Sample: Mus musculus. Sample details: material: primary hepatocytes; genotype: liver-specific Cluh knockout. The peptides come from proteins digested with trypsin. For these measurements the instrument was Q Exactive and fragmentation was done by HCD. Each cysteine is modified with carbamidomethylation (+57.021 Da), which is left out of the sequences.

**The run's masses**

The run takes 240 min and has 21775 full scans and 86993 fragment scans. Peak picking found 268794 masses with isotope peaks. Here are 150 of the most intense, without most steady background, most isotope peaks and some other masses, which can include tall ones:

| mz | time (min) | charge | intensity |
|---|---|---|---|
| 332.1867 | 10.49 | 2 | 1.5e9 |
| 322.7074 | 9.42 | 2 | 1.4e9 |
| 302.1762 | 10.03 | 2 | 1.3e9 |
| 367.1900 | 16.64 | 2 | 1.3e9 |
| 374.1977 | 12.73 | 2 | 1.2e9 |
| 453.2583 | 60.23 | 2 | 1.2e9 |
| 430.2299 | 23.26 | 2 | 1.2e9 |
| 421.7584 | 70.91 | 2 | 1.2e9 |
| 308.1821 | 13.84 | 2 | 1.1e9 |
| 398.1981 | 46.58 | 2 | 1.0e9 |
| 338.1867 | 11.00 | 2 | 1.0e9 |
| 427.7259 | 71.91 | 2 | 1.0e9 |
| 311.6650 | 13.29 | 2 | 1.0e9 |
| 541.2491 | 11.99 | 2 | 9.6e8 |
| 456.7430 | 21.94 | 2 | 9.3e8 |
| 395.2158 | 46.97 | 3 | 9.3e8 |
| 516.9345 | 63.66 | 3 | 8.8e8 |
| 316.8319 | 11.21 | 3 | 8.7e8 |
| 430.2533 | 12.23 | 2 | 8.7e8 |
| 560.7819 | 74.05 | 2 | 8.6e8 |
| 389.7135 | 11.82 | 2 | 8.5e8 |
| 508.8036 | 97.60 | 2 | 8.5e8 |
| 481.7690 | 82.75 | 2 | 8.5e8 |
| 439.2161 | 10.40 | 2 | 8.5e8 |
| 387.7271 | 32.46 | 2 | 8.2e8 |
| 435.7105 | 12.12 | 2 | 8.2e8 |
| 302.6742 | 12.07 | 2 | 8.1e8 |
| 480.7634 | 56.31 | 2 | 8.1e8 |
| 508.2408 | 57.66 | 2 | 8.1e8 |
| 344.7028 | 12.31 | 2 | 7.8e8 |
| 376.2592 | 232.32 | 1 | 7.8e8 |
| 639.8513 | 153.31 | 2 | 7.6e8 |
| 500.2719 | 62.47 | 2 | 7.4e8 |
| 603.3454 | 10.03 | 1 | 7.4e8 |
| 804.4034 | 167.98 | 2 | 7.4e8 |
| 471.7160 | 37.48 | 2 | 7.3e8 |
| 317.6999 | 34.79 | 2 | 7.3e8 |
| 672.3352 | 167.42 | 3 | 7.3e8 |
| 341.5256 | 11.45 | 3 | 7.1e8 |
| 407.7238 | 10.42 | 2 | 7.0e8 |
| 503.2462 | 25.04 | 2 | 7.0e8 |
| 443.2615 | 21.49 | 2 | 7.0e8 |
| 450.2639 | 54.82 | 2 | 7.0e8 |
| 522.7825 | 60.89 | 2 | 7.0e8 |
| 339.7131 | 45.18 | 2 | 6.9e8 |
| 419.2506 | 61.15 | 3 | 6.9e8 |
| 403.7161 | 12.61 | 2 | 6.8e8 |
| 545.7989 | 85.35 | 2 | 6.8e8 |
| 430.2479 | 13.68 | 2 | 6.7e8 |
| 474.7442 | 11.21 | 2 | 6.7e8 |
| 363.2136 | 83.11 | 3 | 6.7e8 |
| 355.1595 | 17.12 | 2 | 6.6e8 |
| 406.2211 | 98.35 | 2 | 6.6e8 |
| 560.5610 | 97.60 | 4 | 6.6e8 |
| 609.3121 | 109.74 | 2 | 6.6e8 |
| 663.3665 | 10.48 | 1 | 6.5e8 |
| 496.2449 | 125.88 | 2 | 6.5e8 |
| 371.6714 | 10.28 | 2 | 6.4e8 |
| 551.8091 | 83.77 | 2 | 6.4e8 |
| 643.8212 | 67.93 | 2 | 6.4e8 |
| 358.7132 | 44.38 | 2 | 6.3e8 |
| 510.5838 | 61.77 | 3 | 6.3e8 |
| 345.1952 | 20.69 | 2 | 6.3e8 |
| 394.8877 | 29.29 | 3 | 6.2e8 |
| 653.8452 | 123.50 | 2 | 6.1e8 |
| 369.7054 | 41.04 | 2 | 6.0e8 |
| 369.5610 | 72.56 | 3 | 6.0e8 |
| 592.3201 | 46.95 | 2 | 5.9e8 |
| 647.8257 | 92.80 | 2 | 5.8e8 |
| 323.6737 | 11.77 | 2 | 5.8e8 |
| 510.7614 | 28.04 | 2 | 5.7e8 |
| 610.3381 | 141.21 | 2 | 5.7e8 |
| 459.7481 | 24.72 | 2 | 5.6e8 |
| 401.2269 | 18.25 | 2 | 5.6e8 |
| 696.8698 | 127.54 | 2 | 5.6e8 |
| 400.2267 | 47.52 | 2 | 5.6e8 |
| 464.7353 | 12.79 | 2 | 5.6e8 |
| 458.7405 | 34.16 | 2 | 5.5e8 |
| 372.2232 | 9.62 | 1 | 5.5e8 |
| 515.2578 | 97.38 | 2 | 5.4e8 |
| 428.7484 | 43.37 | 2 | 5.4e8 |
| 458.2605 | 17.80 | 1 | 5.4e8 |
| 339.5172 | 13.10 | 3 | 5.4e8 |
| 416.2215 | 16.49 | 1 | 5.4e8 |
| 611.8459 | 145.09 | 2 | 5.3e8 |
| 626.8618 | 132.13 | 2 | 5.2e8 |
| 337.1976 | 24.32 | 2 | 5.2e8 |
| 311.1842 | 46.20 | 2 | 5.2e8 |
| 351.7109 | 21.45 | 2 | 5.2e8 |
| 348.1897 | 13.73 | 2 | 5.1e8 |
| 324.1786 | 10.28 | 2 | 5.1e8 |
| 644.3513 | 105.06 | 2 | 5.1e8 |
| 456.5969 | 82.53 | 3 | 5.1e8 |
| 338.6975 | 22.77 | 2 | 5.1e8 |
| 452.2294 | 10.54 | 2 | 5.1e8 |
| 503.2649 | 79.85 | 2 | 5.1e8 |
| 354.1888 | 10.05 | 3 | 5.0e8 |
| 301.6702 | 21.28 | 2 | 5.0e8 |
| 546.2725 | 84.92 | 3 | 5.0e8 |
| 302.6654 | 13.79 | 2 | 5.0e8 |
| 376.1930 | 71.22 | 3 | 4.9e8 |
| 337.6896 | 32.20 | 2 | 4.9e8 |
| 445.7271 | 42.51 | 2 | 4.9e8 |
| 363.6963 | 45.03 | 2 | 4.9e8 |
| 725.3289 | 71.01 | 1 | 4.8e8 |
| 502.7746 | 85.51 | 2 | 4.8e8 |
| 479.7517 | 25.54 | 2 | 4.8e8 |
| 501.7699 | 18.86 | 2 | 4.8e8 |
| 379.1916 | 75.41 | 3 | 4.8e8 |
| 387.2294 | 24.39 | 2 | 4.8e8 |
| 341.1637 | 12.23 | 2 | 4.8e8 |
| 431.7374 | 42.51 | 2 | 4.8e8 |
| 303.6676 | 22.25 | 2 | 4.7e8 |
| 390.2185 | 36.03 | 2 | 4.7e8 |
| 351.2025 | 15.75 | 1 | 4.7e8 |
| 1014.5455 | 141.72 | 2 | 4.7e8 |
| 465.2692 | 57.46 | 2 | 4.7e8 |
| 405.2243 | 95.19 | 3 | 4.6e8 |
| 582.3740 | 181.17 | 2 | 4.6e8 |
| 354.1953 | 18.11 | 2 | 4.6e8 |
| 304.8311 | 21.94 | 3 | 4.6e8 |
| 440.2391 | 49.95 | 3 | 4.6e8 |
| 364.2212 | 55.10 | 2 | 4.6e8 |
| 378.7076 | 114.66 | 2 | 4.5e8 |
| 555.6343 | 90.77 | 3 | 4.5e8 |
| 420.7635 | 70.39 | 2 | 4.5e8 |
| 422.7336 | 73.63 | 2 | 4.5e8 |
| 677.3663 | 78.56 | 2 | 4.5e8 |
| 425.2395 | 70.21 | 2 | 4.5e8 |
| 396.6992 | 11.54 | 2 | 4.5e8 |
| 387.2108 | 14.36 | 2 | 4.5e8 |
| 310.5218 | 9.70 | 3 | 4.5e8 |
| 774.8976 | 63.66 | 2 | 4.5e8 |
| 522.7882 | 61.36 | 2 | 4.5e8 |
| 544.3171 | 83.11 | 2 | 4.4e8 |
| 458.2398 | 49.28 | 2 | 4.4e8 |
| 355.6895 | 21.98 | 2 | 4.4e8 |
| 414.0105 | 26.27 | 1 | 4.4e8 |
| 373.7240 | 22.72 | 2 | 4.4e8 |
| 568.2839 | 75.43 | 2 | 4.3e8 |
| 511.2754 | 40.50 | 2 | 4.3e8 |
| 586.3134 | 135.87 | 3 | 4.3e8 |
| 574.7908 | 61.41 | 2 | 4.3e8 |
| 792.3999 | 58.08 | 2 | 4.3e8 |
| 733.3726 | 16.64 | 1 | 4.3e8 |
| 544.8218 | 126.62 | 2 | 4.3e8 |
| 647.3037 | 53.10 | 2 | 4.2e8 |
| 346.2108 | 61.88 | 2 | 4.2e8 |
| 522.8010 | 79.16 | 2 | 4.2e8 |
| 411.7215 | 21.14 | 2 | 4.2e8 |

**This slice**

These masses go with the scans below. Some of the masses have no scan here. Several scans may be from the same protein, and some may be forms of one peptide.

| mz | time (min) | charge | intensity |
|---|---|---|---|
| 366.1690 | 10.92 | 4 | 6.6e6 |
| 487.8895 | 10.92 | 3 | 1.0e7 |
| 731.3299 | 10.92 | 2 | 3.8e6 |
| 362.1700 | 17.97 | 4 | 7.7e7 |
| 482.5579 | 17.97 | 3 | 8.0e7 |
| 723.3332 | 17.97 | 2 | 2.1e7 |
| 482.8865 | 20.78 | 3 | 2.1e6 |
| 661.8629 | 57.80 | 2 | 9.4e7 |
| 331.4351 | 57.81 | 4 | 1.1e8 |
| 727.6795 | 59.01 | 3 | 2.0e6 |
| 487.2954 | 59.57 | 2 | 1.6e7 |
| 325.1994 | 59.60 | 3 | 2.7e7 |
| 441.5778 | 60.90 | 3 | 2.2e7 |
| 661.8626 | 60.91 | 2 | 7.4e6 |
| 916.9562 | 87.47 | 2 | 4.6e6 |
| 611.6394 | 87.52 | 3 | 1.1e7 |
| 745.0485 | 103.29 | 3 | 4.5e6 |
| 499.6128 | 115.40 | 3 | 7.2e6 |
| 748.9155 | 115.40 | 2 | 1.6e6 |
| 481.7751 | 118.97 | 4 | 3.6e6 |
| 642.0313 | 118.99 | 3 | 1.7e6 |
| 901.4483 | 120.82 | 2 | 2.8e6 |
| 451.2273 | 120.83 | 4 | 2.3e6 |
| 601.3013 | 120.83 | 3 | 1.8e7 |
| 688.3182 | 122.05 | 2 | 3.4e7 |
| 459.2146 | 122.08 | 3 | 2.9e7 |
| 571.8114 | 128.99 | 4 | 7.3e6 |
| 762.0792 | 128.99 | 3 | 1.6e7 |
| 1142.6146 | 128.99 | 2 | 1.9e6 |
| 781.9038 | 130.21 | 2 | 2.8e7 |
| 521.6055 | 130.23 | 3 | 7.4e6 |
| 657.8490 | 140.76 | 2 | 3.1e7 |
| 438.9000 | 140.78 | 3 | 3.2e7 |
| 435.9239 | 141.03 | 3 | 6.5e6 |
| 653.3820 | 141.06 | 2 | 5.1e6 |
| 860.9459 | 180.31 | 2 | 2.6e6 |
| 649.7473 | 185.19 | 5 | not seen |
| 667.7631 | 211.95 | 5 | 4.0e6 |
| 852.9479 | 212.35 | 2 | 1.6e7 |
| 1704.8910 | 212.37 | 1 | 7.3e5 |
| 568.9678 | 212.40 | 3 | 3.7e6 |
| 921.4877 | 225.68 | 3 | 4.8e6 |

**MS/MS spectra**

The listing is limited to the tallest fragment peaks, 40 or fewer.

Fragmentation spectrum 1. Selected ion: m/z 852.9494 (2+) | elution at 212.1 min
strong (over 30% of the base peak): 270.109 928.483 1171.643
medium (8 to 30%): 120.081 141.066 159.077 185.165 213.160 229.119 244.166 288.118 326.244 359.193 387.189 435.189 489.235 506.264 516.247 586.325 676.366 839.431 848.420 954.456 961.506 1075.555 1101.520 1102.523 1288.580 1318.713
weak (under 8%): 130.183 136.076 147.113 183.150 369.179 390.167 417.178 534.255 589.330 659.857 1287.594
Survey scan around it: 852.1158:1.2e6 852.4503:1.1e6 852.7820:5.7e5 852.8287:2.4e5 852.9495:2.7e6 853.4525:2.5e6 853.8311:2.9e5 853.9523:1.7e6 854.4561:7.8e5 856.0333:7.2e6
Fragment annotation:
147.11  y1+ +K
244.17  y2+ +P
359.19  y3+ +D
848.42  y8+
961.51  y9+ +L
1171.64  y11+ +PI
586.33  y11++
1318.71  y12+ +F
659.86  y12++
159.08  b2+ +GT
288.12  b3+ +E
387.19  b4+ +V
534.26  b5+ +F
141.07  b2-H2O+
270.11  b3-H2O+
369.18  b4-H2O+
516.25  b5-H2O+
506.26  a5+
229.12  EV internal
120.08  immonium F
Interpretation: GTEVFPILGSLMTDPK, firm
From: Cytochrome P450 2A12 (Cyp2a12, P56593)

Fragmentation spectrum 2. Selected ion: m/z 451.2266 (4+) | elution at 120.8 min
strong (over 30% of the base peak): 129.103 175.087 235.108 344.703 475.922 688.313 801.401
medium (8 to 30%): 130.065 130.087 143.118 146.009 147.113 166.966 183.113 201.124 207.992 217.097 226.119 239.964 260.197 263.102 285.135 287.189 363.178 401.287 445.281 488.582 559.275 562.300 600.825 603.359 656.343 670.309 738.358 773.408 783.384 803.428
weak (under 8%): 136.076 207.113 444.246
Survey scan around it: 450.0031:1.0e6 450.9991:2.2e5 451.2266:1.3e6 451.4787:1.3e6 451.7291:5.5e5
Fragment annotation:
147.11  y1+ +K
260.20  y2+ +L
445.28  y4+ +GQ
287.19  y5++ +K
344.70  y6++ +D
803.43  y7+ +D
600.83  y10++ +HFL
475.92  y12+++ +PQ
263.10  b2+ +DF
129.10  y1-H2O+
130.09  y1-NH3+
656.34  y11-NH3++
670.31  b11-H2O++
235.11  a2+
226.12  PQ internal
285.14  HF internal
363.18  PQH internal
738.36  PQHFLD internal
Interpretation: DFNPQHFLDDKGQLK, firm
From: Cytochrome P450 2A12 (Cyp2a12, P56593)

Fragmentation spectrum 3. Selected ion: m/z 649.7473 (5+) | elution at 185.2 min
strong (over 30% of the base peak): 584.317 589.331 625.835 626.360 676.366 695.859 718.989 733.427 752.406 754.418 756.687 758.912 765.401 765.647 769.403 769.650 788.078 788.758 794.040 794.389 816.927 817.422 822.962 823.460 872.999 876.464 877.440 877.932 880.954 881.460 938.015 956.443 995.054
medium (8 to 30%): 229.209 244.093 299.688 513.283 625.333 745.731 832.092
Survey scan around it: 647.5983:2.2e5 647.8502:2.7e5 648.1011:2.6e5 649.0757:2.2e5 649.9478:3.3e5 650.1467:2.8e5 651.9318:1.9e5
Fragment annotation:
876.46  y7+
625.33  y10++ +PYL
758.91  y13++ +PGL
822.96  y14++ +K
938.02  y16++ +MV
788.08  y21+++
513.28  b5+
626.36  b6+ +I
754.42  b7+ +Q
244.09  GAD internal
823.46  y14++ 13C
Interpretation: AVARDIQEGADMLMVKPGLPYLDMVREVK, good
From: Delta-aminolevulinic acid dehydratase (Alad, P10518)

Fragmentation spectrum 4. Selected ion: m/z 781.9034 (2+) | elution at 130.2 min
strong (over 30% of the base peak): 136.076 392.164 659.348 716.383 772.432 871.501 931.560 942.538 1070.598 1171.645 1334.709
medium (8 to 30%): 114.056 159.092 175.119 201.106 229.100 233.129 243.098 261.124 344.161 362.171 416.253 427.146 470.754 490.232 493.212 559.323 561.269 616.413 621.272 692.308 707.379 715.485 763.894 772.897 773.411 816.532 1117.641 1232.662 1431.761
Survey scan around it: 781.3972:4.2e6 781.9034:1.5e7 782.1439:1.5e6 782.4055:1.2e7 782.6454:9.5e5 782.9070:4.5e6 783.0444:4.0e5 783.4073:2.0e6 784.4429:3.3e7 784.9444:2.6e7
Fragment annotation:
175.12  y1+ +R
659.35  y5+
772.43  y6+ +I
871.50  y7+ +V
942.54  y8+ +A
1070.60  y9+ +Q
1171.65  y10+ +T
1334.71  y11+ +Y
1431.76  y12+ +P
716.38  y12++
229.10  b2+ +MP
392.16  b3+ +Y
493.21  b4+ +T
621.27  b5+ +Q
692.31  b6+ +A
707.38  y12-H2O++
201.11  a2+
772.90  parent-H2O++
233.13  PY-CO internal
261.12  PY internal
344.16  PYT-H2O internal
362.17  PYT internal
490.23  PYTQ internal
561.27  PYTQA internal
136.08  immonium Y
Interpretation: MPYTQAVINEIQR, firm
From: Cytochrome P450 2A12 (Cyp2a12, P56593)

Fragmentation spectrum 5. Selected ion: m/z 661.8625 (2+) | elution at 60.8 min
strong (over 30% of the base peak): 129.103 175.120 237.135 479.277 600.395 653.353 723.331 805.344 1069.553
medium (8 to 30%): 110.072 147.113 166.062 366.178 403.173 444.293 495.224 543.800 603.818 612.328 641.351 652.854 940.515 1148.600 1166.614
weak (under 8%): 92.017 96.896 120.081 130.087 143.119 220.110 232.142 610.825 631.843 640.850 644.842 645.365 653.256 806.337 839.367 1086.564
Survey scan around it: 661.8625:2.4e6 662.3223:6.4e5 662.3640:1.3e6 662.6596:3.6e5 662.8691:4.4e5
Fragment annotation:
175.12  y1+ +R
232.14  y2+ +G
444.29  y4+ +VI
600.40  y5+ +R
479.28  y8++ +EID
543.80  y9++ +E
612.33  y10++ +H
237.14  b2+ +VH
366.18  b3+ +E
495.22  b4+ +E
723.33  b6+ +ID
1148.60  b10+
940.52  y8-NH3+
1069.55  y9-NH3+
603.82  y10-NH3++
652.85  parent-H2O++
653.35  parent-NH3++
110.07  immonium H
Interpretation: VHEEIDRVIGR, tentative; VHEELDRVIGR, tentative
From: Cytochrome P450 2A12 (Cyp2a12, P56593) (or a close relative)

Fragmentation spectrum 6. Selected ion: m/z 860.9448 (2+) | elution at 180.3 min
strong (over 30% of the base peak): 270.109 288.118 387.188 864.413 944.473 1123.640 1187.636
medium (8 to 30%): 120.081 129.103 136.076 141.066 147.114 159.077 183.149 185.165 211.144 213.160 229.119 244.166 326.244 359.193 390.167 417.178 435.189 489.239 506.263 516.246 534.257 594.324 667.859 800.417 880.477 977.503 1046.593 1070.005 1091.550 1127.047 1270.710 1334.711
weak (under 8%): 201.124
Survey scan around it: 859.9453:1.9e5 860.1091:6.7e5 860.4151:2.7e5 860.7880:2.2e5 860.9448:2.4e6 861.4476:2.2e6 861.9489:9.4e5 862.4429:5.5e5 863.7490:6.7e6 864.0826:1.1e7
Compared with scan 1, this peptide measures about 15.99 Da heavier. The peaks in common include scan 1's b2+, b3+, b4+, b5+, y1+, y2+ and y3+. Moved by the same mass, divided by the ion's charge: scan 1's y8+ to 864.41, y9+ to 977.50, y11+ to 1187.64, y11++ to 594.32, y12+ to 1334.71.
Fragment annotation:
147.11  y1+ +K
244.17  y2+ +P
359.19  y3+ +D
864.41  y8+
977.50  y9+ +L
1187.64  y11+ +PI
594.32  y11++
1334.71  y12+ +F
667.86  y12++
159.08  b2+ +GT
288.12  b3+ +E
387.19  b4+ +V
534.26  b5+ +F
129.10  y1-H2O+
800.42  y8-CH4SO+
1123.64  y11-CH4SO+
1270.71  y12-CH4SO+
141.07  b2-H2O+
270.11  b3-H2O+
516.25  b5-H2O+
506.26  a5+
183.15  PI-CO internal
201.12  SL internal
211.14  PI internal
229.12  EV internal
120.08  immonium F
Interpretation: GTEVFPILGSLM[Oxidation]TDPK, firm
From: Cytochrome P450 2A12 (Cyp2a12, P56593)

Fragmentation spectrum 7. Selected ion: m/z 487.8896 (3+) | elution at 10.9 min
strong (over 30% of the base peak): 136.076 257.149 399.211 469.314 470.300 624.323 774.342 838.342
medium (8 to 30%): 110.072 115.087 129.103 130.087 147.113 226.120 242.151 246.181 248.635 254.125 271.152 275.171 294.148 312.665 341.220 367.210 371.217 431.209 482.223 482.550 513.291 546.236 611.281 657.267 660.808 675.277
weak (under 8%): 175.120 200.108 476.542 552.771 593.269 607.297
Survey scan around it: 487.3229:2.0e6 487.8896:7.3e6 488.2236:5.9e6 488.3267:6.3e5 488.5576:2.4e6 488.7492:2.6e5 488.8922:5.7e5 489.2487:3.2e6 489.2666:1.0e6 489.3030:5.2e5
Fragment annotation:
147.11  y1+ +K
294.15  y2+ +M[Oxidation]
431.21  y3+ +H
546.24  y4+ +D
675.28  y5+ +E
838.34  y6+ +Y
271.15  b2+ +NR
399.21  b3+ +Q
200.11  b3++
248.64  b4++ +P
624.32  b5+ +Q
312.67  b5++
129.10  y1-H2O+
130.09  y1-NH3+
367.21  y3-CH4SO+
611.28  y5-CH4SO+
657.27  y5-H2O+
774.34  y6-CH4SO+
254.13  b2-NH3+
607.30  b5-NH3+
371.22  a3+
226.12  QP internal
110.07  immonium H
136.08  immonium Y
Interpretation: NRQPQYEDHM[Oxidation]K, firm
From: Cytochrome P450 2A12 (Cyp2a12, P56593)

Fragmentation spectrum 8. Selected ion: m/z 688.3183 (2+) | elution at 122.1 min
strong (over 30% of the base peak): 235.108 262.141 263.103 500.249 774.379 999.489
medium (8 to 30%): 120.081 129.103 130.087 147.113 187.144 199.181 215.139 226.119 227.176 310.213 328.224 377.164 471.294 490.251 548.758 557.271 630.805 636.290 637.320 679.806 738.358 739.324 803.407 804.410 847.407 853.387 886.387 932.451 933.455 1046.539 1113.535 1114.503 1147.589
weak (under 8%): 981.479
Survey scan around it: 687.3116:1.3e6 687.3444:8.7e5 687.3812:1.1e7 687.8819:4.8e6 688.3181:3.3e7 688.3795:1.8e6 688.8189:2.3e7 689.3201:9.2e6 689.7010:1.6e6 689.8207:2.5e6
Compared with scan 2, the neutral mass is about 426.26 Da lighter. Shared peaks include that scan's b2+ and y1+. Moved by the same mass: that scan's y7+ to 377.16 (y3+ here).
Fragment annotation:
147.11  y1+ +K
262.14  y2+ +D
377.16  y3+ +D
490.25  y4+ +L
637.32  y5+ +F
774.38  y6+ +H
999.49  y8+ +PQ
500.25  y8++
1113.54  y9+ +N
557.27  y9++
630.81  y10++ +F
263.10  b2+ +DF
739.32  b6+
886.39  b7+ +F
1114.50  b9+ +LD
129.10  y1-H2O+
130.09  y1-NH3+
981.48  y8-H2O+
548.76  y9-NH3++
235.11  a2+
679.81  parent-NH3++
226.12  PQ internal
738.36  PQHFLD internal
120.08  immonium F
Interpretation: DFNPQHFLDDK, firm
From: Cytochrome P450 2A12 (Cyp2a12, P56593)

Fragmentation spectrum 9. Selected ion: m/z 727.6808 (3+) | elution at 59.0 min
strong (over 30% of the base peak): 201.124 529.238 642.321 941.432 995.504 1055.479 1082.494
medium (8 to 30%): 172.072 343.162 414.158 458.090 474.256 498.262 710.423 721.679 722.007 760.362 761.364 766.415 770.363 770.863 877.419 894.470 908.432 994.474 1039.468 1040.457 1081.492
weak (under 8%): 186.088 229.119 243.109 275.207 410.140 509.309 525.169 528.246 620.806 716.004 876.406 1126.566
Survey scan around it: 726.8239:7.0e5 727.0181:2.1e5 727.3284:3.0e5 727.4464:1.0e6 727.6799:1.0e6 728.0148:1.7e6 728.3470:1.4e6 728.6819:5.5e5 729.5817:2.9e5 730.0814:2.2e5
Fragment annotation:
275.21  y2+ +KK
509.31  y4+ +SF
766.42  y6+ +EQ
894.47  y7+ +Q
995.50  y8+ +T
498.26  y8++
1126.57  y9+ +M
620.81  y10++ +N
770.36  y13++ +PSD
529.24  b5+
642.32  b6+ +I
941.43  b9+ +PSD
1055.48  b10+ +N
528.25  b10++
761.36  y13-H2O++
721.68  parent-H2O+++
722.01  parent-NH3+++
201.12  DI-CO internal
229.12  DI internal
770.86  y13++ 13C
Interpretation: AREGDIPSDNMTQEQSFKK, firm
From: Probable small intestine urate exporter (Slc17a4, Q5NCM1)

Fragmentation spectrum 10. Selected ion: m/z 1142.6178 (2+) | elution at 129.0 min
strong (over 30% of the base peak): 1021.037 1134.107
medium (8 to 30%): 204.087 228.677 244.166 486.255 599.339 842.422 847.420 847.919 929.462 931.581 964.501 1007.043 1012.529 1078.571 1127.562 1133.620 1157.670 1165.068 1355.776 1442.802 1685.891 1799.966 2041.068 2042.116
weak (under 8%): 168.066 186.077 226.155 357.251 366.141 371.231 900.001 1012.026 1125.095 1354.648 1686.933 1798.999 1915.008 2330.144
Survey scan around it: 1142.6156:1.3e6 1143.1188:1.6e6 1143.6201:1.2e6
Fragment annotation:
244.17  y2+ +PK
357.25  y3+ +I
931.58  y8+
1157.67  y10+ +PE
1355.78  y12+ +PT
1442.80  y13+ +S
1685.89  y15+ +NE
900.00  y16++ +I
1078.57  y19++ +LED
371.23  b3+ +KLE
486.26  b4+ +D
599.34  b5+ +I
842.42  b7+ +NE
929.46  b8+ +S
1127.56  b10+ +PT
964.50  b17++
2041.07  b18+ +I
1021.04  b18++
226.16  y2-H2O+
1012.03  b18-H2O++
1012.53  b18-NH3++
1133.62  parent-H2O++
1134.11  parent-NH3++
Interpretation: KLEDINESPTPEGFTRIIPK, firm
From: Cytochrome P450 2A12 (Cyp2a12, P56593)

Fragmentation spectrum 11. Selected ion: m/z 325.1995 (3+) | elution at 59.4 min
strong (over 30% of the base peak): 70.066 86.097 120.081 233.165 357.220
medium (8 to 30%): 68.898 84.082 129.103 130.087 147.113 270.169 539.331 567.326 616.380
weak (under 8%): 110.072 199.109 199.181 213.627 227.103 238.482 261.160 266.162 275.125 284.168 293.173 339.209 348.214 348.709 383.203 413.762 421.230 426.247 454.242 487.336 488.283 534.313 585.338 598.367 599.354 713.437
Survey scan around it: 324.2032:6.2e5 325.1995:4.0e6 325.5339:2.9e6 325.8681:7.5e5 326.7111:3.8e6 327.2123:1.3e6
Fragment annotation:
147.11  y1+ +K
487.34  y4+ +RAL
616.38  y5+ +E
713.44  y6+ +P
357.22  y6++
238.48  y6+++
413.76  y7++ +L
261.16  b2+ +FL
129.10  y1-H2O+
130.09  y1-NH3+
598.37  y5-H2O+
599.35  y5-NH3+
348.21  y6-H2O++
348.71  y6-NH3++
233.17  a2+
199.11  PE-CO internal
227.10  PE internal
383.20  PER internal
454.24  PERA internal
567.33  PERAL internal
70.07  immonium P
84.08  immonium K-NH3
86.10  immonium L/I
120.08  immonium F
Interpretation: FLPERALK, firm
From: Isoform 2 of 17-beta-hydroxysteroid dehydrogenase 13 (Hsd17b13, Q8VCR2-2)

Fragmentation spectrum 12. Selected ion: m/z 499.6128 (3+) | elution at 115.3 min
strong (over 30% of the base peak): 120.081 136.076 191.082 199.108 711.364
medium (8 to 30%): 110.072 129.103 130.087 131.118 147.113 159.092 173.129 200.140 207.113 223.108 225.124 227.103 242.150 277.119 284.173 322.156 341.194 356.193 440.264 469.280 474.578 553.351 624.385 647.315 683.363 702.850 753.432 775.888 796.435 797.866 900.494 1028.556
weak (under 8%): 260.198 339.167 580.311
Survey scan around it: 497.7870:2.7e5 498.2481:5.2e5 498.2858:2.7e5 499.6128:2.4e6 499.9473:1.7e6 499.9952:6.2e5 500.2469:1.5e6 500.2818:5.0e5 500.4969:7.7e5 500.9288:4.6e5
Fragment annotation:
147.11  y1+ +K
284.17  y2+ +H
341.19  y3+ +G
440.26  y4+ +V
553.35  y5+ +I
624.39  y6+ +A
753.43  y7+ +E
900.49  y8+ +F
1028.56  y9+ +Q
242.15  b2+ +IQ
356.19  b3+ +N
469.28  b4+ +I
129.10  y1-H2O+
130.09  y1-NH3+
683.36  y12-H2O++
225.12  b2-NH3+
339.17  b3-NH3+
580.31  b5-NH3+
277.12  FE internal
110.07  immonium H
120.08  immonium F
Interpretation: IQNIQFEAIVGHK, firm
From: Isoform 2 of 17-beta-hydroxysteroid dehydrogenase 13 (Hsd17b13, Q8VCR2-2)

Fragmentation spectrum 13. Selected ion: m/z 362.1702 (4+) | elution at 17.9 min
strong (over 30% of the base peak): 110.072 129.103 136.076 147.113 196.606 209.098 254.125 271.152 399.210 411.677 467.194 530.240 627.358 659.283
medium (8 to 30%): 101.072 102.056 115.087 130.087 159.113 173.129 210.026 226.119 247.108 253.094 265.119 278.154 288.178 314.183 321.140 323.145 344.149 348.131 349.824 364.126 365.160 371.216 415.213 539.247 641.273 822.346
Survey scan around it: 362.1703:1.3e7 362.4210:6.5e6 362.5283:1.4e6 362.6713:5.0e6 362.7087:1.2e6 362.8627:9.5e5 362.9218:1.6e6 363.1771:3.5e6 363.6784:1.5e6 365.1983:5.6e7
Compared with scan 7, the neutral mass is about 16.00 Da lighter. Recurring here: that scan's b2+, b3+ and y1+. Shifted by that mass: that scan's y2+ to 278.15, y3+ to 415.21, y4+ to 530.24, y5+ to 659.28, y6+ to 822.35.
Fragment annotation:
147.11  y1+ +K
278.15  y2+ +M
415.21  y3+ +H
530.24  y4+ +D
659.28  y5+ +E
822.35  y6+ +Y
411.68  y6++
349.82  y8+++ +PQ
271.15  b2+ +NR
399.21  b3+ +Q
129.10  y1-H2O+
130.09  y1-NH3+
641.27  y5-H2O+
321.14  y5-H2O++
467.19  y7-NH3++
254.13  b2-NH3+
371.22  a3+
226.12  QP internal
253.09  DH internal
101.07  immonium Q
102.06  immonium E
110.07  immonium H
136.08  immonium Y
Interpretation: NRQPQYEDHMK, firm
From: Cytochrome P450 2A12 (Cyp2a12, P56593)

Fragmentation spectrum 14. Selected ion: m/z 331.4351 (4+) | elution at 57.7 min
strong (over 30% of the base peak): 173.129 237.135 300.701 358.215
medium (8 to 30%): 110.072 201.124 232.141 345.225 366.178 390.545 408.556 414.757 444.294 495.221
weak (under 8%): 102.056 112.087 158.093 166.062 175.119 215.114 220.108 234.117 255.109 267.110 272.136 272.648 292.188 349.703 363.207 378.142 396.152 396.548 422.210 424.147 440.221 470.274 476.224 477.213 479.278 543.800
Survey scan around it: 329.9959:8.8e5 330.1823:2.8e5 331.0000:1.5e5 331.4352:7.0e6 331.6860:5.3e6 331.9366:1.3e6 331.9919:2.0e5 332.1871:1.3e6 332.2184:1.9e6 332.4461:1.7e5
Fragment annotation:
175.12  y1+ +R
232.14  y2+ +G
345.23  y3+ +I
444.29  y4+ +V
300.70  y5++ +R
358.22  y6++ +D
414.76  y7++ +I
479.28  y8++ +E
543.80  y9++ +E
408.56  y10+++ +H
237.14  b2+ +VH
366.18  b3+ +E
495.22  b4+ +E
440.22  b7++ +IDR
158.09  y1-NH3+
215.11  y2-NH3+
292.19  y5-NH3++
349.70  y6-NH3++
470.27  y8-H2O++
477.21  b4-H2O+
267.11  HE internal
272.14  DR internal
378.14  HEE-H2O internal
396.15  HEE internal
102.06  immonium E
110.07  immonium H
112.09  immonium R-NH3
Interpretation: VHEEIDRVIGR, tentative; VHEELDRVIGR, tentative
From: Cytochrome P450 2A12 (Cyp2a12, P56593) (or a close relative)

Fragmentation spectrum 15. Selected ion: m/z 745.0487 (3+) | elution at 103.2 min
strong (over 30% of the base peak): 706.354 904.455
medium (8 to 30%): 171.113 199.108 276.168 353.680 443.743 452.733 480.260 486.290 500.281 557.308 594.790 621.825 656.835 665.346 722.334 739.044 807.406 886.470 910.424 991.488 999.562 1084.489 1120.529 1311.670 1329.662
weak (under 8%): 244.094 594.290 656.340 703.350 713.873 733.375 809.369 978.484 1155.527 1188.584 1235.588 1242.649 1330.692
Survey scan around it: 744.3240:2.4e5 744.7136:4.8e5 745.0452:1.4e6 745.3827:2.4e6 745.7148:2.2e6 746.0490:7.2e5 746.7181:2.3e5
Fragment annotation:
276.17  y2+ +TR
480.26  y4+ +GF
706.35  y6+ +PE
353.68  y6++
807.41  y7+ +T
904.46  y8+ +P
452.73  y8++
991.49  y9+ +S
1120.53  y10+ +E
886.47  b7+
443.74  b7++
999.56  b8+ +I
500.28  b8++
557.31  b9++ +N
1242.65  b10+ +E
621.83  b10++
665.35  b11++ +S
713.87  b12++ +P
1311.67  b11-H2O+
656.34  b11-H2O++
656.84  b11-NH3++
739.04  parent-H2O+++
171.11  PT-CO internal
199.11  PT internal
244.09  NE internal
Interpretation: FPRKLEDINESPTPEGFTR, firm
From: Cytochrome P450 2A12 (Cyp2a12, P56593)

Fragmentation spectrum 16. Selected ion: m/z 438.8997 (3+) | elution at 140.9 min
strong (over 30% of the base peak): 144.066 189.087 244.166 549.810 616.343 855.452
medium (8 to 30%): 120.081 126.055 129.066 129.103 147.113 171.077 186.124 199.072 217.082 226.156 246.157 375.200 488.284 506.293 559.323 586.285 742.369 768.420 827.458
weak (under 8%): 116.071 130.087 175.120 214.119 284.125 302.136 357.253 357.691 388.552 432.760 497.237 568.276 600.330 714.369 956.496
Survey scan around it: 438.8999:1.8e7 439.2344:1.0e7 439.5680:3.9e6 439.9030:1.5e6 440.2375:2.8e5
Fragment annotation:
147.11  y1+ +K
244.17  y2+ +P
357.25  y3+ +L
432.76  y7++
506.29  y8++ +F
549.81  y9++ +S
600.33  y10++ +T
217.08  b2+ +DT
129.10  y1-H2O+
130.09  y1-NH3+
226.16  y2-H2O+
199.07  b2-H2O+
189.09  a2+
120.08  immonium F
Interpretation: DTSFRGFFLPK, firm
From: Cytochrome P450 2A12 (Cyp2a12, P56593)

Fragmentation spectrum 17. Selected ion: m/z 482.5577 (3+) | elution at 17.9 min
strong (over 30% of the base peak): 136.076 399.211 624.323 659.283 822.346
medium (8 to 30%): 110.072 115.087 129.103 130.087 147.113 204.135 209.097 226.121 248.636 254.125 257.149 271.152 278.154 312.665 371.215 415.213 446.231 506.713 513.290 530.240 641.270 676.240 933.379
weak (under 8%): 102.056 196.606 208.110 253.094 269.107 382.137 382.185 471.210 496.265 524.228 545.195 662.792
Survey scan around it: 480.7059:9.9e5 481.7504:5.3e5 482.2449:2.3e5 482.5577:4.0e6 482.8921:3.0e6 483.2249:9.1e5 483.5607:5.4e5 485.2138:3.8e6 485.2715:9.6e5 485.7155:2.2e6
The same neutral mass as scan 13, in a different charge state and at about the same time. Recurring here: scan 13's b2+, b3+, y1+, y2+, y3+, y4+, y5+ and y6+.
Fragment annotation:
147.11  y1+ +K
278.15  y2+ +M
415.21  y3+ +H
208.11  y3++
530.24  y4+ +D
659.28  y5+ +E
822.35  y6+ +Y
524.23  y8++ +PQ
271.15  b2+ +NR
399.21  b3+ +Q
496.27  b4+ +P
248.64  b4++
624.32  b5+ +Q
312.67  b5++
129.10  y1-H2O+
130.09  y1-NH3+
641.27  y5-H2O+
933.38  y7-NH3+
254.13  b2-NH3+
382.19  b3-NH3+
371.22  a3+
226.12  QP internal
253.09  DH internal
269.11  HM internal
382.14  EDH internal
102.06  immonium E
110.07  immonium H
136.08  immonium Y
Interpretation: NRQPQYEDHMK, firm
From: Cytochrome P450 2A12 (Cyp2a12, P56593)

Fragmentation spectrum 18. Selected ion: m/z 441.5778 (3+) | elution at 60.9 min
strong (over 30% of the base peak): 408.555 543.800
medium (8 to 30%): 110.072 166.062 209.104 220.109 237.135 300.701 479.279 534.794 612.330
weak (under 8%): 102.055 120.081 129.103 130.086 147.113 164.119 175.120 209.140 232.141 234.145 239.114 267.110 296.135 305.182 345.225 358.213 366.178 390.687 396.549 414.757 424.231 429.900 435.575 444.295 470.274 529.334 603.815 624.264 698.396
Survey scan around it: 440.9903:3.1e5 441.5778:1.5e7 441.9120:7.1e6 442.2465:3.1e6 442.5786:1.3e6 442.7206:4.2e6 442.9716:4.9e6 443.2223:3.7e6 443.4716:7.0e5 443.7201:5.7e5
Fragment annotation:
175.12  y1+ +R
232.14  y2+ +G
345.23  y3+ +I
444.30  y4+ +V
300.70  y5++ +R
358.21  y6++ +D
414.76  y7++ +I
479.28  y8++ +E
543.80  y9++ +E
612.33  y10++ +H
408.56  y10+++
237.14  b2+ +VH
366.18  b3+ +E
698.40  y6-NH3+
470.27  y8-H2O++
534.79  y9-H2O++
603.82  y10-NH3++
209.14  a2+
435.58  parent-H2O+++
239.11  HE-CO internal
267.11  HE internal
102.06  immonium E
110.07  immonium H
Interpretation: VHEEIDRVIGR, tentative; VHEELDRVIGR, tentative
From: Cytochrome P450 2A12 (Cyp2a12, P56593) (or a close relative)

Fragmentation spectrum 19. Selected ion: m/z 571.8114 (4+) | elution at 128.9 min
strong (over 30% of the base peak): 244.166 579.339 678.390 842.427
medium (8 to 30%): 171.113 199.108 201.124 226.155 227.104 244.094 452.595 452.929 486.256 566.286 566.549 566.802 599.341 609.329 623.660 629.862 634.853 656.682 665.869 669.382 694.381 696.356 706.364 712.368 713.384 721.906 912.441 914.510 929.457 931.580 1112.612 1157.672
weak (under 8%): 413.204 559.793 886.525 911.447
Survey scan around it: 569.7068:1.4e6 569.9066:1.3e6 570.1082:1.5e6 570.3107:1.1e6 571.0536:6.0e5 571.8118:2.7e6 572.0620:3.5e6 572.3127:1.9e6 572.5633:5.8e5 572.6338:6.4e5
Same neutral mass as scan 10, in a different charge state and at about the same time. Shared peaks include scan 10's b4+, b5+, b7+, b8+, y2+, y8+ and y10+.
Fragment annotation:
244.17  y2+ +PK
931.58  y8+
1157.67  y10+ +PE
579.34  y10++
629.86  y11++ +T
678.39  y12++ +P
452.60  y12+++
721.91  y13++ +S
486.26  b4+
599.34  b5+ +I
713.38  b6+ +N
842.43  b7+ +E
929.46  b8+ +S
226.16  y2-H2O+
669.38  y12-H2O++
696.36  b6-NH3+
413.20  b7-NH3++
911.45  b8-H2O+
912.44  b8-NH3+
171.11  PT-CO internal
199.11  PT internal
227.10  PE internal
244.09  NE internal
452.93  y12+++ 13C
Interpretation: KLEDINESPTPEGFTRIIPK, good
From: Cytochrome P450 2A12 (Cyp2a12, P56593)

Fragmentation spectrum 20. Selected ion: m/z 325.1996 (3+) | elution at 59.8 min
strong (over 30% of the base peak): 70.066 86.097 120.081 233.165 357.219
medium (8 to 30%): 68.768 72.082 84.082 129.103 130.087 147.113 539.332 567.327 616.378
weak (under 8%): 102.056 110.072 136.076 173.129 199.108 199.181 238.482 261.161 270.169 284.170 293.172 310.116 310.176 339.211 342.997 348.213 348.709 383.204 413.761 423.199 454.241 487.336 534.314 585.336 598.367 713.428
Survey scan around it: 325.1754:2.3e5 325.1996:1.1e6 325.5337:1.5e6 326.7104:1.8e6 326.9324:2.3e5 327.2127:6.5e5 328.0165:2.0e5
The same precursor as scan 11 and at about the same time. Shared peaks include that scan's b2+, y1+, y4+, y5+, y6+, y6++, y6+++ and y7++.
Fragment annotation:
147.11  y1+ +K
487.34  y4+ +RAL
616.38  y5+ +E
713.43  y6+ +P
357.22  y6++
238.48  y6+++
413.76  y7++ +L
261.16  b2+ +FL
129.10  y1-H2O+
130.09  y1-NH3+
598.37  y5-H2O+
348.21  y6-H2O++
348.71  y6-NH3++
233.17  a2+
383.20  PER internal
454.24  PERA internal
567.33  PERAL internal
70.07  immonium P
84.08  immonium K-NH3
86.10  immonium L/I
102.06  immonium E
120.08  immonium F
Interpretation: FLPERALK, firm
From: Isoform 2 of 17-beta-hydroxysteroid dehydrogenase 13 (Hsd17b13, Q8VCR2-2)

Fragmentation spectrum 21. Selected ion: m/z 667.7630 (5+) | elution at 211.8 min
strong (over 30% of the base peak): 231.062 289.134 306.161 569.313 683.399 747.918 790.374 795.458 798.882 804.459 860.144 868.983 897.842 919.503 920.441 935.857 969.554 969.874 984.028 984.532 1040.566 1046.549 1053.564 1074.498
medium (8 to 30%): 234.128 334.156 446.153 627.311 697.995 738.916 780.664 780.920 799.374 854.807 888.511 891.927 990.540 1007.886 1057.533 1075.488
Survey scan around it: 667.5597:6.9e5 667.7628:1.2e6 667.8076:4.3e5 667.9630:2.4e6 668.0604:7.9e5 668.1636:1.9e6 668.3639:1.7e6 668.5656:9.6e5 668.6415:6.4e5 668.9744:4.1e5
Fragment annotation: no ion series assigned
Interpretation: not identified

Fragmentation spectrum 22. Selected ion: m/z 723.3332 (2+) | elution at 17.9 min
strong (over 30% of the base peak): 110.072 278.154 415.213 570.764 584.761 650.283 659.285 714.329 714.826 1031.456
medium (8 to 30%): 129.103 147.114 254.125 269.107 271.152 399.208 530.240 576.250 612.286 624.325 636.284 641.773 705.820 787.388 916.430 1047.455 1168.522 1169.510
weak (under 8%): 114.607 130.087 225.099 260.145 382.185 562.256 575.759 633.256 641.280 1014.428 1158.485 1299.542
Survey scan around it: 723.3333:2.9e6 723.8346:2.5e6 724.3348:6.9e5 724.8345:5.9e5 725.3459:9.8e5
The same neutral mass as scan 13, in a different charge state and at about the same time. The peaks in common include that scan's b2+, b3+, y1+, y2+, y3+, y4+ and y5+.
Fragment annotation:
147.11  y1+ +K
278.15  y2+ +M
415.21  y3+ +H
530.24  y4+ +D
659.29  y5+ +E
1047.46  y8+ +PQY
271.15  b2+ +NR
399.21  b3+ +Q
624.33  b5+ +PQ
787.39  b6+ +Y
916.43  b7+ +E
1031.46  b8+ +D
1168.52  b9+ +H
584.76  b9++
650.28  b10++ +M
129.10  y1-H2O+
130.09  y1-NH3+
260.15  y2-H2O+
1158.49  y9-NH3+
254.13  b2-NH3+
382.19  b3-NH3+
1014.43  b8-NH3+
575.76  b9-H2O++
576.25  b9-NH3++
641.77  b10-NH3++
714.33  parent-H2O++
714.83  parent-NH3++
269.11  HM internal
633.26  PQYED internal
110.07  immonium H
Interpretation: NRQPQYEDHMK, firm
From: Cytochrome P450 2A12 (Cyp2a12, P56593)

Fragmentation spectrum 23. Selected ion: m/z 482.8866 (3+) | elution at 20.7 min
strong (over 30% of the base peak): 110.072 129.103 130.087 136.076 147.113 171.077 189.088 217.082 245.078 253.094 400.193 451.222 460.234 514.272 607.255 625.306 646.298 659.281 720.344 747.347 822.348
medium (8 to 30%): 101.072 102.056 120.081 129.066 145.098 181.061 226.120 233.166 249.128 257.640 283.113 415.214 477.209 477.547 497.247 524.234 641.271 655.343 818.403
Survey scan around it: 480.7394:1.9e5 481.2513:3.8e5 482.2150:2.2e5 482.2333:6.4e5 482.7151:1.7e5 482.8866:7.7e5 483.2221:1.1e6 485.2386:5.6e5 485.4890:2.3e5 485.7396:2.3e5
Relative to scan 22, the neutral mass is about 0.99 Da heavier. Recurring here: that scan's y1+, y3+ and y5+. Shifted by that mass: scan 22's b3+ to 400.19, b5+ to 625.31.
Fragment annotation:
147.11  y1+ +K
415.21  y3+ +HM
659.28  y5+ +ED
822.35  y6+ +Y
524.23  y8++ +PQ
400.19  b3+ +NRQ[Deamidated]
497.25  b4+ +P
249.13  b4++
625.31  b5+ +Q
129.10  y1-H2O+
130.09  y1-NH3+
641.27  y5-H2O+
477.21  parent-NH3+++
101.07  immonium Q
102.06  immonium E
110.07  immonium H
136.08  immonium Y
477.55  parent-NH3+++ 13C
Interpretation: NRQ[Deamidated]PQYEDHMK, tentative; N[Deamidated]RQPQYEDHMK, speculative
From: Cytochrome P450 2A12 (Cyp2a12, P56593)

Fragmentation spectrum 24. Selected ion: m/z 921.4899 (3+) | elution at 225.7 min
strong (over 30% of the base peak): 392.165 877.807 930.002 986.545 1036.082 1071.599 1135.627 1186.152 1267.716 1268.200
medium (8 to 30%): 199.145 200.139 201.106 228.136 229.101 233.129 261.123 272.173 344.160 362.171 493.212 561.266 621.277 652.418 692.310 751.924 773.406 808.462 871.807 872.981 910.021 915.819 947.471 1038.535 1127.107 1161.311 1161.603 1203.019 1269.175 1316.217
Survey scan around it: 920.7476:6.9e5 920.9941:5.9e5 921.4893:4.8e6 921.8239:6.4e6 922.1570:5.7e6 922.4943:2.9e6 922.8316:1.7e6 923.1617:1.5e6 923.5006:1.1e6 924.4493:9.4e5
Compared with scan 4, the neutral mass is about 1199.66 Da heavier. Recurring here: that scan's b2+, b3+, b4+, b5+ and b6+. Moved by the same mass, divided by the ion's charge: scan 4's y12++ to 1316.22 (y23++ here).
Fragment annotation:
272.17  y2+ +PR
652.42  y6+
1071.60  y10+
751.92  y13++ +QRF
808.46  y14++ +I
872.98  y15++ +E
930.00  y16++ +N
986.55  y17++ +I
1036.08  y18++ +V
1135.63  y20++ +QA
1186.15  y21++ +T
1316.22  y23++ +PY
877.81  y23+++
229.10  b2+ +MP
392.17  b3+ +Y
493.21  b4+ +T
621.28  b5+ +Q
692.31  b6+ +A
1127.11  y20-NH3++
201.11  a2+
915.82  parent-NH3+++
200.14  IN-CO internal
228.14  IN internal
233.13  PY-CO internal
261.12  PY internal
344.16  PYT-H2O internal
362.17  PYT internal
561.27  PYTQA internal
Interpretation: MPYTQAVINEIQRFSNFAPLGIPR, firm
From: Cytochrome P450 2A12 (Cyp2a12, P56593)

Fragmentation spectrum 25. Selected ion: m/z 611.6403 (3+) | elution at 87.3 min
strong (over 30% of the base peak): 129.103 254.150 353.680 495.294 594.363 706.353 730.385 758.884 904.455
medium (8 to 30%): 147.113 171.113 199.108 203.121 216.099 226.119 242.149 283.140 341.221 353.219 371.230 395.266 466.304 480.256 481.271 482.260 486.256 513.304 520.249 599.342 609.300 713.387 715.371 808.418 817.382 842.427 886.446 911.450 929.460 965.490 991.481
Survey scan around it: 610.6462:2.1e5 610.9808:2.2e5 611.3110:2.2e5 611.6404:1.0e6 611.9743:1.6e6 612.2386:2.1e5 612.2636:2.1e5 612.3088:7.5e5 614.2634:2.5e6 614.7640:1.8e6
Relative to scan 15, this peptide measures about 400.23 Da lighter. Shared peaks include scan 15's y4+, y6+, y6++, y8+ and y9+. Moved by the same mass: that scan's b7+ to 486.26 (b4+ here), b8+ to 599.34 (b5+ here), b10+ to 842.43 (b7+ here).
Fragment annotation:
480.26  y4+
609.30  y5+ +E
706.35  y6+ +P
353.68  y6++
904.46  y8+ +PT
991.48  y9+ +S
371.23  b3+ +KLE
486.26  b4+ +D
599.34  b5+ +I
713.39  b6+ +N
842.43  b7+ +E
929.46  b8+ +S
886.45  y8-H2O+
353.22  b3-H2O+
911.45  b8-H2O+
171.11  PT-CO internal
199.11  PT internal
Interpretation: KLEDINESPTPEGFTR, firm
From: Cytochrome P450 2A12 (Cyp2a12, P56593)

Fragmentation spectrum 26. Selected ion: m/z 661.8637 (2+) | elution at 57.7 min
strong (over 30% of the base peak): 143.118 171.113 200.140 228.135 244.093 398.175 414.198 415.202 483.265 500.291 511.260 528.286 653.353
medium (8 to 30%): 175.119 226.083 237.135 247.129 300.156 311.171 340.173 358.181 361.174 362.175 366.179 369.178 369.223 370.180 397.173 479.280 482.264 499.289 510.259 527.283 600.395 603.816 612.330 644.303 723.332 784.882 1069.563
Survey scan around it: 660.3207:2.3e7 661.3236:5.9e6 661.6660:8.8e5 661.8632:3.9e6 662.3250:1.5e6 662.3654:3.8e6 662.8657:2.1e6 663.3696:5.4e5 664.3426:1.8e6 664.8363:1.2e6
Fragment annotation:
175.12  y1+ +R
600.40  y5+
479.28  y8++ +EID
612.33  y10++ +HE
237.14  b2+ +VH
366.18  b3+ +E
723.33  b6+ +EID
1069.56  y9-NH3+
603.82  y10-NH3++
653.35  parent-NH3++
Interpretation: VHEEIDRVIGR, tentative; VHEELDRVIGR, tentative
From: Cytochrome P450 2A12 (Cyp2a12, P56593) (or a close relative)

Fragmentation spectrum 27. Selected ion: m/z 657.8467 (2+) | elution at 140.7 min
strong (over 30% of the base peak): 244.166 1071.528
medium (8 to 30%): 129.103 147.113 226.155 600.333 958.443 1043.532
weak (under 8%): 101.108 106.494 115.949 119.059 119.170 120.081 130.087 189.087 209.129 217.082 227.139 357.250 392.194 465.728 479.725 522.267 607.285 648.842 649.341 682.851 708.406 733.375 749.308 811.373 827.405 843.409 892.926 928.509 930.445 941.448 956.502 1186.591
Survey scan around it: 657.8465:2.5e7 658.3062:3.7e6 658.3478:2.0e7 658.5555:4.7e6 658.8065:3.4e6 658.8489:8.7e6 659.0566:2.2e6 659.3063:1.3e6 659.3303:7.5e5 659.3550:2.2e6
Same neutral mass as scan 16, at another charge and at about the same time. Shared peaks include scan 16's b2+, y1+, y2+, y3+ and y10++.
Fragment annotation:
147.11  y1+ +K
244.17  y2+ +P
357.25  y3+ +L
708.41  y6+ +GFF
600.33  y10++
217.08  b2+ +DT
607.29  b5+ +SFR
811.37  b7+ +GF
958.44  b8+ +F
479.73  b8++
1071.53  b9+ +L
129.10  y1-H2O+
130.09  y1-NH3+
226.16  y2-H2O+
227.14  y2-NH3+
189.09  a2+
930.45  a8+
1043.53  a9+
648.84  parent-H2O++
101.11  immonium K
120.08  immonium F
649.34  parent-H2O++ 13C
Interpretation: DTSFRGFFLPK, firm
From: Cytochrome P450 2A12 (Cyp2a12, P56593)

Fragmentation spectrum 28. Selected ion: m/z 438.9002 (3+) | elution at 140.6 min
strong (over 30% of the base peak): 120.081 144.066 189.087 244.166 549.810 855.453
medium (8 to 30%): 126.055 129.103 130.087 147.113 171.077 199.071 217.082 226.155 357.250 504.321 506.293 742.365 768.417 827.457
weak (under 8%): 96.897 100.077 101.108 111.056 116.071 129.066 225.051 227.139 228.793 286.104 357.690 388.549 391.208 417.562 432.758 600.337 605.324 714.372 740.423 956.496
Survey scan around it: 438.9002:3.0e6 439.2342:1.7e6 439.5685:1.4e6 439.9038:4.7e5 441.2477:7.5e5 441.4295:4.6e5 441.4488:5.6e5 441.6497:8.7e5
Same neutral mass as scan 27, at another charge and at about the same time. Shared peaks include that scan's b2+, y1+, y2+, y3+ and y10++.
Fragment annotation:
147.11  y1+ +K
244.17  y2+ +P
357.25  y3+ +L
504.32  y4+ +F
432.76  y7++ +RGF
506.29  y8++ +F
549.81  y9++ +S
600.34  y10++ +T
217.08  b2+ +DT
129.10  y1-H2O+
130.09  y1-NH3+
226.16  y2-H2O+
227.14  y2-NH3+
199.07  b2-H2O+
286.10  b3-H2O+
189.09  a2+
391.21  SFR internal
101.11  immonium K
120.08  immonium F
Interpretation: DTSFRGFFLPK, firm
From: Cytochrome P450 2A12 (Cyp2a12, P56593)

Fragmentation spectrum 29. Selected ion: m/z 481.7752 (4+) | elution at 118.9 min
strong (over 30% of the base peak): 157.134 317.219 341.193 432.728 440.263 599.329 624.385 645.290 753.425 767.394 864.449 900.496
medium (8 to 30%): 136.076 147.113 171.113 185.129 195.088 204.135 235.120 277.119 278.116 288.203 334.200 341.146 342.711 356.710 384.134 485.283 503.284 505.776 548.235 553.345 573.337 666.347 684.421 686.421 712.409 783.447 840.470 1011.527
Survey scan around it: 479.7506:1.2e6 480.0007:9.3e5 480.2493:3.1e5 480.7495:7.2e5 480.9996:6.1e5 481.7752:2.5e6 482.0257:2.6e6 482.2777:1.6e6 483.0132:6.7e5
Compared with scan 12, this peptide measures about 427.26 Da heavier. Shared peaks include scan 12's y1+, y3+, y4+, y5+, y6+, y7+ and y8+. Moved by the same mass: scan 12's b3+ to 783.45 (b7+ here).
Fragment annotation:
147.11  y1+ +K
341.19  y3+ +GH
440.26  y4+ +V
553.35  y5+ +I
624.39  y6+ +A
753.43  y7+ +E
900.50  y8+ +F
185.13  b2+ +AI
783.45  b7+
1011.53  y9-NH3+
505.78  y9-H2O++
157.13  a2+
485.28  SRIQ internal
Interpretation: AISRIQNIQFEAIVGHK, firm
From: Isoform 2 of 17-beta-hydroxysteroid dehydrogenase 13 (Hsd17b13, Q8VCR2-2)

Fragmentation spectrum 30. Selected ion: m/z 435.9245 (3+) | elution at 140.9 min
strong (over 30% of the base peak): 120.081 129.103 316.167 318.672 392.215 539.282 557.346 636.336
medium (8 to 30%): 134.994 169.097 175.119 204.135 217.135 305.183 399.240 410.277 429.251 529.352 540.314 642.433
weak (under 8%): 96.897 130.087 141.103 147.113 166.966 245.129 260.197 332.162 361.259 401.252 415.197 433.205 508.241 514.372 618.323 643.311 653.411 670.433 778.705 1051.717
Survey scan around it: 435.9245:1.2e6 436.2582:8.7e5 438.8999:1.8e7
Fragment annotation:
147.11  y1+ +K
204.14  y2+ +G
305.18  y3+ +T
392.22  y4+ +S
539.28  y5+ +F
636.34  y6+ +P
318.67  y6++
410.28  b4+
557.35  b5+ +F
670.43  b6+ +L
129.10  y1-H2O+
130.09  y1-NH3+
618.32  y6-H2O+
540.31  b5-NH3+
529.35  a5+
642.43  a6+
141.10  PA-CO internal
169.10  PA internal
217.14  PF-CO internal
245.13  PF internal
316.17  PAF internal
332.16  PFS internal
429.25  IPAF internal
120.08  immonium F
Interpretation: KIPAFLPFSTGK, firm
From: Cytochrome P450 2A12 (Cyp2a12, P56593)

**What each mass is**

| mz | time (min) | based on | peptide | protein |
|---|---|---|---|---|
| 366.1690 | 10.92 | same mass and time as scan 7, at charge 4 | NRQPQYEDHM[Oxidation]K | Cyp2a12 |
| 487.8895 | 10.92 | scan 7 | NRQPQYEDHM[Oxidation]K | Cyp2a12 |
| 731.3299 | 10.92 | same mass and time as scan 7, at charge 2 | NRQPQYEDHM[Oxidation]K | Cyp2a12 |
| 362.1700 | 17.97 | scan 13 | NRQPQYEDHMK | Cyp2a12 |
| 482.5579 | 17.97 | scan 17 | NRQPQYEDHMK | Cyp2a12 |
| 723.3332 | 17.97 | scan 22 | NRQPQYEDHMK | Cyp2a12 |
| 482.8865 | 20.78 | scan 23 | NRQ[Deamidated]PQYEDHMK (site uncertain) | Cyp2a12 |
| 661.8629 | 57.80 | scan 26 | VHEEIDRVIGR (I or L uncertain) | Cyp2a12 (or a close relative) |
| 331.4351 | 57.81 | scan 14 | VHEEIDRVIGR (I or L uncertain) | Cyp2a12 (or a close relative) |
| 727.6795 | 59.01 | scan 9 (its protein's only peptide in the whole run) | AREGDIPSDNMTQEQSFKK | Slc17a4 (rests on one peptide) |
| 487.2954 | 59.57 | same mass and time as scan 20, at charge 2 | FLPERALK | Hsd17b13 |
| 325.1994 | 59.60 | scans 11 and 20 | FLPERALK | Hsd17b13 |
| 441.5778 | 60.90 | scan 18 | VHEEIDRVIGR (I or L uncertain) | Cyp2a12 (or a close relative) |
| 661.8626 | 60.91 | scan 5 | VHEEIDRVIGR (I or L uncertain) | Cyp2a12 (or a close relative) |
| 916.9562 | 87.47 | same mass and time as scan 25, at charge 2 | KLEDINESPTPEGFTR | Cyp2a12 |
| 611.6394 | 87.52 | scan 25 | KLEDINESPTPEGFTR | Cyp2a12 |
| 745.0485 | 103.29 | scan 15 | FPRKLEDINESPTPEGFTR | Cyp2a12 |
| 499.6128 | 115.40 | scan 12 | IQNIQFEAIVGHK | Hsd17b13 |
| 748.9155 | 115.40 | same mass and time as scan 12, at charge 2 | IQNIQFEAIVGHK | Hsd17b13 |
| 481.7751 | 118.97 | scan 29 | AISRIQNIQFEAIVGHK | Hsd17b13 |
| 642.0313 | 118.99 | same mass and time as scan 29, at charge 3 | AISRIQNIQFEAIVGHK | Hsd17b13 |
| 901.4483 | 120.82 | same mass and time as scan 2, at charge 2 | DFNPQHFLDDKGQLK | Cyp2a12 |
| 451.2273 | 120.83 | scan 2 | DFNPQHFLDDKGQLK | Cyp2a12 |
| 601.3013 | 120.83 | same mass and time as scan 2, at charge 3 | DFNPQHFLDDKGQLK | Cyp2a12 |
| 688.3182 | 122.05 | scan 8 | DFNPQHFLDDK | Cyp2a12 |
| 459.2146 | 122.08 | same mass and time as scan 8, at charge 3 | DFNPQHFLDDK | Cyp2a12 |
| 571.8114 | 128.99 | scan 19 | KLEDINESPTPEGFTRIIPK | Cyp2a12 |
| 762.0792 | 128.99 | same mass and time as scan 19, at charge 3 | KLEDINESPTPEGFTRIIPK | Cyp2a12 |
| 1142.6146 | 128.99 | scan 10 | KLEDINESPTPEGFTRIIPK | Cyp2a12 |
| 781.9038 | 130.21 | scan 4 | MPYTQAVINEIQR | Cyp2a12 |
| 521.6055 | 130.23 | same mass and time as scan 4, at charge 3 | MPYTQAVINEIQR | Cyp2a12 |
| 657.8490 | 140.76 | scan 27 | DTSFRGFFLPK | Cyp2a12 |
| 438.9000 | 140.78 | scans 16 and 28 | DTSFRGFFLPK | Cyp2a12 |
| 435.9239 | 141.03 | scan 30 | KIPAFLPFSTGK | Cyp2a12 |
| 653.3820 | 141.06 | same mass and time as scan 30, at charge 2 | KIPAFLPFSTGK | Cyp2a12 |
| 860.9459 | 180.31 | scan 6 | GTEVFPILGSLM[Oxidation]TDPK | Cyp2a12 |
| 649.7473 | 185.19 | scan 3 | AVARDIQEGADMLMVKPGLPYLDMVREVK | Alad |
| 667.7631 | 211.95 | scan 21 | unknown | - |
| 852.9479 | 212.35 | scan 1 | GTEVFPILGSLMTDPK | Cyp2a12 |
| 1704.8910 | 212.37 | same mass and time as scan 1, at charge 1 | GTEVFPILGSLMTDPK | Cyp2a12 |
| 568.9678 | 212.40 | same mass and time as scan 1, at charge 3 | GTEVFPILGSLMTDPK | Cyp2a12 |
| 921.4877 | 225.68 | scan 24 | MPYTQAVINEIQRFSNFAPLGIPR | Cyp2a12 |

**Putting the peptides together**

- Scans 1, 2, 4, 5, 6, 7, 8, 10, 13, 14, 15, 16, 17, 18, 19, 22, 23, 24, 25, 26, 27, 28 and 30: 12 peptides of Cytochrome P450 2A12 (Cyp2a12, P56593). These scans cover residues 325-370, 375-401, 408-434 and 462-484 of its 492 residues. 1 of the peptides could also come from a close relative.
- Scans 11, 12, 20 and 29: 3 peptides of Isoform 2 of 17-beta-hydroxysteroid dehydrogenase 13 (Hsd17b13, Q8VCR2-2). These scans cover residues 272-296 of its 300 residues.